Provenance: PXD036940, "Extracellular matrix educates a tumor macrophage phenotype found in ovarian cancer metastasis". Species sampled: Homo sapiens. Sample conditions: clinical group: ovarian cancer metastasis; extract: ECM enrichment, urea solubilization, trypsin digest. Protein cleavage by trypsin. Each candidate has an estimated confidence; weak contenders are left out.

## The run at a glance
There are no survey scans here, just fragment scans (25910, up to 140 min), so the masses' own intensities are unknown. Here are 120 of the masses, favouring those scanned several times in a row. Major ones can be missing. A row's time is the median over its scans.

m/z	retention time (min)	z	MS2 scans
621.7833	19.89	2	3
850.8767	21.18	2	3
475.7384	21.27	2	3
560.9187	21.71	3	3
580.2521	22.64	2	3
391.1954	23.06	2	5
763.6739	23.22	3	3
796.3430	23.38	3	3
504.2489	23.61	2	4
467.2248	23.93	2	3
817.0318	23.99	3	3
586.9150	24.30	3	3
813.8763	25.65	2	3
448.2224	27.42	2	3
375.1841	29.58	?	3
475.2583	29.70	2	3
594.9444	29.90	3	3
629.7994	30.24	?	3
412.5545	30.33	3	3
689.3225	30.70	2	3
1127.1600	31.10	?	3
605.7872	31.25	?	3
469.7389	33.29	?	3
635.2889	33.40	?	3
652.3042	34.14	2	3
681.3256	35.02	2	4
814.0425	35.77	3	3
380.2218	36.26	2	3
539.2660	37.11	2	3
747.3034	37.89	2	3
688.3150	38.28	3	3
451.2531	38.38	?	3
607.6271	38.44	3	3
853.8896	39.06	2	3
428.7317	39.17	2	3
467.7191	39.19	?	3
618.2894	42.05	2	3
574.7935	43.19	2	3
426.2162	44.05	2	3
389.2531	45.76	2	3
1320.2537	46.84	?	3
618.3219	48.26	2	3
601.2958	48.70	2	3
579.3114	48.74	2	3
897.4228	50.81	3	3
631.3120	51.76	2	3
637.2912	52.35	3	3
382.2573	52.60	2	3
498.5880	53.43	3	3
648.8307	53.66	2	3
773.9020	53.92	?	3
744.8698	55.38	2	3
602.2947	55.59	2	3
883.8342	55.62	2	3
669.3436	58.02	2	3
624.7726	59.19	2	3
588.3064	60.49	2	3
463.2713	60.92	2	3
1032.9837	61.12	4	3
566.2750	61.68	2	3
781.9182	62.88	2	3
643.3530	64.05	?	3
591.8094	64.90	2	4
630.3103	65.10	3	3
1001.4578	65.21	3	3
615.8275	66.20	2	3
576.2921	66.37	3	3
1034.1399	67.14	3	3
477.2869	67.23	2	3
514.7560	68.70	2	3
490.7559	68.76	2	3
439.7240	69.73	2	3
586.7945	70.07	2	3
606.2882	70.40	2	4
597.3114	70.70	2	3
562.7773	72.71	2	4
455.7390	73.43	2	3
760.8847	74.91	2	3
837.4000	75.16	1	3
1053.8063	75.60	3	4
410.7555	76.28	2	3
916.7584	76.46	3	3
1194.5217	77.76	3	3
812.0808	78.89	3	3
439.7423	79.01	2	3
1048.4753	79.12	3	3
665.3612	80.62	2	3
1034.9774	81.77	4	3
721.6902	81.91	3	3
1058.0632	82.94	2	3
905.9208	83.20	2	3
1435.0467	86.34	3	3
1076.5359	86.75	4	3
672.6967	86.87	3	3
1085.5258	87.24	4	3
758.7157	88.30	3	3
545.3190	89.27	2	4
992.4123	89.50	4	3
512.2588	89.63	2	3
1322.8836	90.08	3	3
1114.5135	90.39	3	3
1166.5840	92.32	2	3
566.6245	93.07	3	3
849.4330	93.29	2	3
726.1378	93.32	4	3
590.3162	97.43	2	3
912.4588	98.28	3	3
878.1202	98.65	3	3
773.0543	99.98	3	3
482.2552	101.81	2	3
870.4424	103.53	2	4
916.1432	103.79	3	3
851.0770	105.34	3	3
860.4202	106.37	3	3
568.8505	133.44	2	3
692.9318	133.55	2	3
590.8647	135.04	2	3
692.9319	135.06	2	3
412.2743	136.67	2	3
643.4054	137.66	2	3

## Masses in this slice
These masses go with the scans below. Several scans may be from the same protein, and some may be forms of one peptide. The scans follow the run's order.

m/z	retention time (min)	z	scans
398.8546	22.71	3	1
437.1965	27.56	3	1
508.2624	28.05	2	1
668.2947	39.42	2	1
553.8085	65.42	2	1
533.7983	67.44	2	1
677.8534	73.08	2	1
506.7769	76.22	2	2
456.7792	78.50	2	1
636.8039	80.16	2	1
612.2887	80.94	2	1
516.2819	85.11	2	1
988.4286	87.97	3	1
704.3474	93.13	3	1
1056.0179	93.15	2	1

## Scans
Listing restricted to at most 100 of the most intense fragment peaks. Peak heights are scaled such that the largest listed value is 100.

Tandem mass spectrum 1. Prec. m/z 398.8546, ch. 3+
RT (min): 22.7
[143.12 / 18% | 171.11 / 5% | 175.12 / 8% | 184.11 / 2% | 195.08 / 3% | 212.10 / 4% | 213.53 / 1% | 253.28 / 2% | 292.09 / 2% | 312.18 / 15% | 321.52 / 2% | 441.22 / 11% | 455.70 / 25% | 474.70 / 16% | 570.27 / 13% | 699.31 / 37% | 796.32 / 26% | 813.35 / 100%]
Possible sequences: {"GLNPNEEEHR": 0.99}
From: Platelet glycoprotein 4 (CD36, P16671)
Fragment ions:
m/z 143.12: a2
m/z 171.11: b2
m/z 175.12: y1
m/z 184.11: int(NP-CO)
m/z 212.10: int(NP)
m/z 312.18: y2
m/z 441.22: y3
m/z 455.70: y7²⁺
m/z 570.27: y4
m/z 699.31: y5
m/z 796.32: y6-NH3
m/z 813.35: y6

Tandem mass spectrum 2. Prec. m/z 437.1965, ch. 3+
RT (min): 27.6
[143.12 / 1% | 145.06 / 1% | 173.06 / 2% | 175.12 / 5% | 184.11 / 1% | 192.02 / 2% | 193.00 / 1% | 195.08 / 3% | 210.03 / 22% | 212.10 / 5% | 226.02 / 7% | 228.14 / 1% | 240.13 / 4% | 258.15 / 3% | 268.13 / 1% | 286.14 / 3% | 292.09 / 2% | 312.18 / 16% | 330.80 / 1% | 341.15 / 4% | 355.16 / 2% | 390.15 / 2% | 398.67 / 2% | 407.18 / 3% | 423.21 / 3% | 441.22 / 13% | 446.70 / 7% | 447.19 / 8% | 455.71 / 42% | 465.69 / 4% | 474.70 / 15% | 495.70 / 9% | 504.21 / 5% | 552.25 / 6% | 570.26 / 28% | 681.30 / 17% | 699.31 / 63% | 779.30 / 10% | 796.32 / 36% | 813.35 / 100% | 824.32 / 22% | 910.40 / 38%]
Relative to scan 1, the neutral mass is about 115.03 Da heavier. Shared peaks include that scan's y1, y2, y3, y4, y5, y6 and y7²⁺. Moved by the same mass: scan 1's b2 to 286.14 (b3 here).
Possible sequences: {"DGLNPNEEEHR": 0.99}
From: Platelet glycoprotein 4 (CD36, P16671)
Fragment ions:
m/z 145.06: a2
m/z 173.06: b2
m/z 175.12: y1
m/z 184.11: int(NP-CO)
m/z 212.10: int(NP)
m/z 228.14: int(LN)
m/z 258.15: a3
m/z 268.13: b3-H2O
m/z 286.14: b3
m/z 312.18: y2
m/z 341.15: y5-H2O²⁺
m/z 398.67: y6-NH3²⁺
m/z 407.18: y6²⁺
m/z 423.21: y3-H2O
m/z 441.22: y3
m/z 446.70: y7-H2O²⁺
m/z 447.19: y7-NH3²⁺
m/z 455.71: y7²⁺
m/z 504.21: y8-NH3²⁺
m/z 552.25: y4-H2O
m/z 570.26: y4
m/z 681.30: y5-H2O
m/z 699.31: y5
m/z 796.32: y6-NH3
m/z 813.35: y6
m/z 910.40: y7

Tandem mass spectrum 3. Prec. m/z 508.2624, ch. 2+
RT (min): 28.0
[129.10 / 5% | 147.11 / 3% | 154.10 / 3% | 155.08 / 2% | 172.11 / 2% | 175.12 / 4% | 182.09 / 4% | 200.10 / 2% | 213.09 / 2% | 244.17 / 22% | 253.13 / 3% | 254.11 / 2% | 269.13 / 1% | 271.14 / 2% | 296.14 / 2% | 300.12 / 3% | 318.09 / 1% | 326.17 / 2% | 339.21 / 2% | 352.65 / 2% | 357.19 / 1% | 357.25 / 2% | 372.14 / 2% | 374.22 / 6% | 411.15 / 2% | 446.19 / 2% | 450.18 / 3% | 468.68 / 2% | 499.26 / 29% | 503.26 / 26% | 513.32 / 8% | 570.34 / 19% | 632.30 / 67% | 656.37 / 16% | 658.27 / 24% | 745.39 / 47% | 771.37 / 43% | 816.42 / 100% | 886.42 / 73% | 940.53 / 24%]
Possible sequences: {"QAALEEAQR": 0.99}
From: Laminin subunit beta-2 (LAMB2, P55268)
Fragment ions:
m/z 172.11: a2
m/z 175.12: y1
m/z 182.09: b2-H2O
m/z 200.10: b2
m/z 253.13: b3-H2O
m/z 254.11: b3-NH3
m/z 271.14: b3
m/z 357.19: y3-NH3
m/z 374.22: y3
m/z 499.26: p-H2O²⁺
m/z 503.26: y4
m/z 632.30: y5
m/z 745.39: y6
m/z 816.42: y7

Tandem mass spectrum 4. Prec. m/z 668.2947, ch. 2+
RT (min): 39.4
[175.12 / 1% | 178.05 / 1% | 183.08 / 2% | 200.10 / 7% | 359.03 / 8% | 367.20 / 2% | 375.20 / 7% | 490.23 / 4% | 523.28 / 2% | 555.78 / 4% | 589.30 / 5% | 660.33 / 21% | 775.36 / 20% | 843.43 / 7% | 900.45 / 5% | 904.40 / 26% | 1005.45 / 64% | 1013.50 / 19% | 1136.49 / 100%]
Possible sequences: {"AQMTEDAVDAER": 0.99}
From: Complement C3 (C3, P01024)
Fragment ions:
m/z 175.12: y1
m/z 183.08: b2-NH3
m/z 200.10: b2
m/z 375.20: y3
m/z 490.23: y4
m/z 589.30: y5
m/z 660.33: y6
m/z 775.36: y7
m/z 904.40: y8
m/z 1005.45: y9
m/z 1136.49: y10

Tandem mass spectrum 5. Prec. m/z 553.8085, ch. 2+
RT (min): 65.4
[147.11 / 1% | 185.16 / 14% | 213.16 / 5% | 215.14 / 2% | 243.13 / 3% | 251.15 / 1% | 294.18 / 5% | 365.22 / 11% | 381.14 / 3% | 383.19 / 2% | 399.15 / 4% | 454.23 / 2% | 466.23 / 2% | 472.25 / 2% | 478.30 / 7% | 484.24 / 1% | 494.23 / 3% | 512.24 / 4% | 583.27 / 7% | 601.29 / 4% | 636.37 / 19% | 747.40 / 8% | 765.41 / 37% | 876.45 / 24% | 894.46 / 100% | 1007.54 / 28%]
Possible sequences: {"VLEEGTIAFK": 0.99}
From: Platelet glycoprotein 4 (CD36, P16671)
Fragment ions:
m/z 147.11: y1
m/z 185.16: a2
m/z 213.16: b2
m/z 215.14: int(TI)
m/z 243.13: int(LE)
m/z 294.18: y2
m/z 365.22: y3
m/z 478.30: y4
m/z 636.37: y6
m/z 747.40: y7-H2O
m/z 765.41: y7
m/z 876.45: y8-H2O
m/z 894.46: y8
m/z 1007.54: y9

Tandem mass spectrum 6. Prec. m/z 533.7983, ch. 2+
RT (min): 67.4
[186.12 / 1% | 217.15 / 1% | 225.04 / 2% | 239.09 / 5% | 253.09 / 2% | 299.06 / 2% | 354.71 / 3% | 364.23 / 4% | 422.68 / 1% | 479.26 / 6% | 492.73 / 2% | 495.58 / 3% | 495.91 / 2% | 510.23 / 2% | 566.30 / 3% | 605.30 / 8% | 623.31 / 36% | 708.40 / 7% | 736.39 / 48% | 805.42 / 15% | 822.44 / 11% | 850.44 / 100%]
Possible sequences: {"LLHDSGLNVV": 0.99}
From: Amine oxidase [flavin-containing] B (MAOB, P27338)
Fragment ions:
m/z 217.15: y2
m/z 253.09: int(HD)
m/z 364.23: b3
m/z 479.26: b4
m/z 566.30: b5
m/z 605.30: b6-H2O
m/z 623.31: b6
m/z 708.40: a7
m/z 736.39: b7
m/z 822.44: a8
m/z 850.44: b8

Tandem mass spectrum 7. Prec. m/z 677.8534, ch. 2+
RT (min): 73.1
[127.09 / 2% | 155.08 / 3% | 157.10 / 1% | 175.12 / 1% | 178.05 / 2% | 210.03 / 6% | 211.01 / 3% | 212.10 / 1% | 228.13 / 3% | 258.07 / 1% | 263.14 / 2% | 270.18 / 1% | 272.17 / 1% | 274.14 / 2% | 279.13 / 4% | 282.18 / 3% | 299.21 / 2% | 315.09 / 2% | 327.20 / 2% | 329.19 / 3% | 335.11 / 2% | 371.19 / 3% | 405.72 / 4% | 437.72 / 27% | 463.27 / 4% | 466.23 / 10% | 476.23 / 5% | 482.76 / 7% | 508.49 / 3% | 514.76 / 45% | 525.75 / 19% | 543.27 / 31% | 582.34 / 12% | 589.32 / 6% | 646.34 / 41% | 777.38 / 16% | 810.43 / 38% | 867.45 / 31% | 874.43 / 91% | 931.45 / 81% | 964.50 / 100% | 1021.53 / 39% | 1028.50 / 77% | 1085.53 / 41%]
Possible sequences: {"VGLGPGPMGLM[Oxidation]GPR": 0.99}
From: Collagen alpha-2(I) chain (COL1A2, P08123)
Fragment ions:
m/z 127.09: int(GP-CO)
m/z 155.08: int(GP)
m/z 157.10: b2
m/z 175.12: y1
m/z 212.10: int(GPG)
m/z 228.13: int(GLG)
m/z 270.18: b3
m/z 272.17: y2
m/z 299.21: a4
m/z 327.20: b4
m/z 329.19: y3
m/z 405.72: y8-CH4SO²⁺
m/z 437.72: y8²⁺
m/z 463.27: b6-H2O
m/z 466.23: y9²⁺
m/z 476.23: y4
m/z 482.76: y10-CH4SO²⁺
m/z 514.76: y10²⁺
m/z 543.27: y11²⁺
m/z 582.34: y6-CH4SO
m/z 589.32: y5
m/z 646.34: y6
m/z 777.38: y7
m/z 810.43: y8-CH4SO
m/z 867.45: y9-CH4SO
m/z 874.43: y8
m/z 931.45: y9
m/z 964.50: y10-CH4SO
m/z 1021.53: y11-CH4SO
m/z 1028.50: y10
m/z 1085.53: y11

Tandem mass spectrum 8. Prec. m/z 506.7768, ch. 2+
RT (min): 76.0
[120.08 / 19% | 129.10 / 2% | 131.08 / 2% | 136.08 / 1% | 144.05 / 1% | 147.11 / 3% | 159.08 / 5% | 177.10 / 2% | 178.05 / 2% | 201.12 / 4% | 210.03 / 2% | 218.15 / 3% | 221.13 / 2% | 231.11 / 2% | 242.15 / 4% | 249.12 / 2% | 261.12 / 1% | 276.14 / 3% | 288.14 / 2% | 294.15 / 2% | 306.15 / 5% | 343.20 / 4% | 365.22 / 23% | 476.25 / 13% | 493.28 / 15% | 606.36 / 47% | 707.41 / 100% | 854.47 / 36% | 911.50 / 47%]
Possible sequences: {"TGFTLQFAK": 0.99}
From: Platelet glycoprotein 4 (CD36, P16671)
Fragment ions:
m/z 120.08: immonium F
m/z 129.10: y1-H2O
m/z 131.08: a2
m/z 147.11: y1
m/z 159.08: b2
m/z 201.12: y2-NH3
m/z 218.15: y2
m/z 221.13: int(FT-CO)
m/z 231.11: int(FT-H2O)
m/z 242.15: int(LQ)
m/z 249.12: int(FT)
m/z 276.14: int(QF)
m/z 288.14: b3-H2O
m/z 306.15: b3
m/z 343.20: int(TLQ)
m/z 365.22: y3
m/z 476.25: y4-NH3
m/z 493.28: y4
m/z 606.36: y5
m/z 707.41: y6
m/z 854.47: y7
m/z 911.50: y8

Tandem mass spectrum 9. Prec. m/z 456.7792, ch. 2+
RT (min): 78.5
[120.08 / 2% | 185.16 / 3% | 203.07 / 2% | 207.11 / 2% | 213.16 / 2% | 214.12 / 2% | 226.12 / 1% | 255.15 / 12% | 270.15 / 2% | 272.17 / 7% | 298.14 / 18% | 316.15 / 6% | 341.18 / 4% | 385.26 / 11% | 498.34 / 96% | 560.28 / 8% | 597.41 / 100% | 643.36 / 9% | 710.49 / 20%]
Possible sequences: {"DSLVLLPR": 0.99}
From: Laminin subunit beta-2 (LAMB2, P55268)
Fragment ions:
m/z 185.16: int(LV-CO)
m/z 203.07: b2
m/z 213.16: int(LV)
m/z 255.15: y2-NH3
m/z 272.17: y2
m/z 298.14: b3-H2O
m/z 316.15: b3
m/z 385.26: y3
m/z 498.34: y4
m/z 597.41: y5
m/z 710.49: y6

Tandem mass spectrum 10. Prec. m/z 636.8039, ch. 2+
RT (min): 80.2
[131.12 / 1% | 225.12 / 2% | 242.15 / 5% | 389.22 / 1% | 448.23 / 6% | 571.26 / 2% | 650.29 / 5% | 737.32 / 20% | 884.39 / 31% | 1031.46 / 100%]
Possible sequences: {"LQFFSSDIC[Carbamidomethyl]R": 0.99}
From: Platelet glycoprotein 4 (CD36, P16671)
Fragment ions:
m/z 225.12: b2-NH3
m/z 242.15: b2
m/z 389.22: b3
m/z 448.23: y3
m/z 571.26: y9-H2O²⁺
m/z 650.29: y5
m/z 737.32: y6
m/z 884.39: y7
m/z 1031.46: y8

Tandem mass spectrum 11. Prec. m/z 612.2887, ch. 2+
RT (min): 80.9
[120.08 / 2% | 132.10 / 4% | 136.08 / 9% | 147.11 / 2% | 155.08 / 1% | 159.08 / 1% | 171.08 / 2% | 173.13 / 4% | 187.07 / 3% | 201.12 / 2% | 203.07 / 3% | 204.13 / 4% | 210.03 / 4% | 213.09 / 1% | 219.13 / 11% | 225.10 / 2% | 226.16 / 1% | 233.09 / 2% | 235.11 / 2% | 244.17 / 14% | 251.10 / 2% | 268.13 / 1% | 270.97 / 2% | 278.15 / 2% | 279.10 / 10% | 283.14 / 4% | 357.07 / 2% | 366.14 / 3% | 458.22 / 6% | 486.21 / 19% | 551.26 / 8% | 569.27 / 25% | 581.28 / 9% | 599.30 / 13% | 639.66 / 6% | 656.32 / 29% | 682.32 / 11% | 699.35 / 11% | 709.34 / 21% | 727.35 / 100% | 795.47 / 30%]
Possible sequences: {"HSNFLGAYDSI": 0.99}
From: Laminin subunit beta-2 (LAMB2, P55268)
Fragment ions:
m/z 120.08: immonium F
m/z 132.10: y1
m/z 136.08: immonium Y
m/z 201.12: y2-H2O
m/z 203.07: int(DS)
m/z 219.13: y2
m/z 225.10: b2
m/z 235.11: int(AY)
m/z 251.10: int(YD-CO)
m/z 279.10: int(YD)
m/z 458.22: a4
m/z 486.21: b4
m/z 581.28: b5-H2O
m/z 599.30: b5
m/z 656.32: b6
m/z 709.34: b7-H2O
m/z 727.35: b7

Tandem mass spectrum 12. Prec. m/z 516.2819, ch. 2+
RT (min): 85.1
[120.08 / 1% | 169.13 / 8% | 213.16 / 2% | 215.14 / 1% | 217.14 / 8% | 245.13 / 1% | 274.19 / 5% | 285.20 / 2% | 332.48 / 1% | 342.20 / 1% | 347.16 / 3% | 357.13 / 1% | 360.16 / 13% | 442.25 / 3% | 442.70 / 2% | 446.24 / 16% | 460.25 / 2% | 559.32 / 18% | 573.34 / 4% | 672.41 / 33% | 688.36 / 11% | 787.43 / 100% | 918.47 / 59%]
Possible sequences: {"IMDLLGDRV": 0.99}
From: Amine oxidase [flavin-containing] B (MAOB, P27338)
Fragment ions:
m/z 217.14: a2
m/z 245.13: b2
m/z 274.19: y2
m/z 342.20: int(DLL)
m/z 360.16: b3
m/z 446.24: y4
m/z 559.32: y5
m/z 672.41: y6
m/z 787.43: y7
m/z 918.47: y8

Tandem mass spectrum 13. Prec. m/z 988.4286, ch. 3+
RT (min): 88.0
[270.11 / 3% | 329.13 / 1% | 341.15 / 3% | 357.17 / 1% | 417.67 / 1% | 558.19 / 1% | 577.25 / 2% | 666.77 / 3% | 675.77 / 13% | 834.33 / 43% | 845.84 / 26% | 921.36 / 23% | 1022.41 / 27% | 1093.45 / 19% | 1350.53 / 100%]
Possible sequences: {"SLTDINELVC[Carbamidomethyl]GAPGDAPC[Carbamidomethyl]ATSPC[Carbamidomethyl]GGAGC[Carbamidomethyl]R": 0.90}
From: Laminin subunit beta-2 (LAMB2, P55268)
Fragment ions:
m/z 270.11: int(PGD)
m/z 329.13: int(APC[Carbamidomethyl])
m/z 341.15: int(APGD)
m/z 357.17: int(INE)
m/z 417.67: y8²⁺
m/z 577.25: y6
m/z 675.77: y13²⁺
m/z 834.33: y8
m/z 845.84: y17²⁺
m/z 921.36: y9
m/z 1022.41: y10
m/z 1093.45: y11
m/z 1350.53: y13

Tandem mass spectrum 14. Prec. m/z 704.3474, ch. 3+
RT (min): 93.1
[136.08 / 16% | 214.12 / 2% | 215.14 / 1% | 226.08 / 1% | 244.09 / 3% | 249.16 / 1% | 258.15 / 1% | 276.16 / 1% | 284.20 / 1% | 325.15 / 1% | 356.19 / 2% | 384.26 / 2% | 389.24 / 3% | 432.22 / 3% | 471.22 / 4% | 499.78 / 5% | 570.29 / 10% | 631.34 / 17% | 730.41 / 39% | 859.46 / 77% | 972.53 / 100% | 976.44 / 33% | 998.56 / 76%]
Possible sequences: {"VNENLENYYLEVNQLEK": 0.99}
From: Lumican (LUM, P51884)
Fragment ions:
m/z 136.08: immonium Y
m/z 214.12: b2
m/z 226.08: int(NE-H2O)
m/z 244.09: int(NE)
m/z 258.15: y2-H2O
m/z 276.16: y2
m/z 325.15: b3-H2O
m/z 356.19: int(NQL)
m/z 389.24: y3
m/z 570.29: b5
m/z 631.34: y5
m/z 730.41: y6
m/z 859.46: y7
m/z 972.53: y8
m/z 976.44: b8

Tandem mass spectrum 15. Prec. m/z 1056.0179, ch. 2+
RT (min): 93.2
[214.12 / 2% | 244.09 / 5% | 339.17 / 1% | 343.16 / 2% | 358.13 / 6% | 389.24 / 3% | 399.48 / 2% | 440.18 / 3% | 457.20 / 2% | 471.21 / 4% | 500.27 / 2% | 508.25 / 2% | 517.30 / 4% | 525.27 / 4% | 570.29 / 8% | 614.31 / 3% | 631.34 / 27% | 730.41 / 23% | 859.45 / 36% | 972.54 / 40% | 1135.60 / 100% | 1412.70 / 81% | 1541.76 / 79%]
The same neutral mass as scan 14, at another charge and at about the same time. The peaks in common include scan 14's b2, b5, y3, y5, y6, y7 and y8.
Possible sequences: {"VNENLENYYLEVNQLEK": 0.99}
From: Lumican (LUM, P51884)
Fragment ions:
m/z 214.12: b2
m/z 244.09: int(NE)
m/z 343.16: b3
m/z 358.13: int(NEN)
m/z 389.24: y3
m/z 440.18: b4-NH3
m/z 457.20: b4
m/z 500.27: y4-NH3
m/z 517.30: y4
m/z 570.29: b5
m/z 614.31: y5-NH3
m/z 631.34: y5
m/z 730.41: y6
m/z 859.45: y7
m/z 972.54: y8
m/z 1135.60: y9
m/z 1412.70: y11
m/z 1541.76: y12

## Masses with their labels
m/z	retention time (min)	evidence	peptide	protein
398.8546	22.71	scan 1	GLNPNEEEHR	CD36
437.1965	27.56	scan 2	DGLNPNEEEHR	CD36
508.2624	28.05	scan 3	QAALEEAQR	LAMB2
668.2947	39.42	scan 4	AQMTEDAVDAER	C3
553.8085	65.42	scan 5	VLEEGTIAFK	CD36
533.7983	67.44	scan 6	LLHDSGLNVV	MAOB
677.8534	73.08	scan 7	VGLGPGPMGLM[Oxidation]GPR	COL1A2
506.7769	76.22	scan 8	TGFTLQFAK	CD36
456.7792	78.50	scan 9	DSLVLLPR	LAMB2
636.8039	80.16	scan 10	LQFFSSDIC[Carbamidomethyl]R	CD36
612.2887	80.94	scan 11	HSNFLGAYDSI	LAMB2
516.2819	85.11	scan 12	IMDLLGDRV	MAOB
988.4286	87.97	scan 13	SLTDINELVC[Carbamidomethyl]GAPGDAPC[Carbamidomethyl]ATSPC[Carbamidomethyl]GGAGC[Carbamidomethyl]R	LAMB2
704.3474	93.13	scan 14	VNENLENYYLEVNQLEK	LUM
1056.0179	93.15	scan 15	VNENLENYYLEVNQLEK	LUM

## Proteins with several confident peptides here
- Scans 1, 2, 5, 8 and 10: 5 peptides of Platelet glycoprotein 4 (CD36, P16671). These scans cover residues 43-52, 264-273, 358-368 and 377-385 of its 472 residues.
- Scans 3, 9, 11 and 13: 4 peptides of Laminin subunit beta-2 (LAMB2, P55268). These scans cover residues 716-723, 1323-1333, 1401-1429 and 1608-1616 of its 1798 residues.
- Scans 6 and 12: 2 peptides of Amine oxidase [flavin-containing] B (MAOB, P27338). These scans cover residues 22-31 and 221-229 of its 520 residues.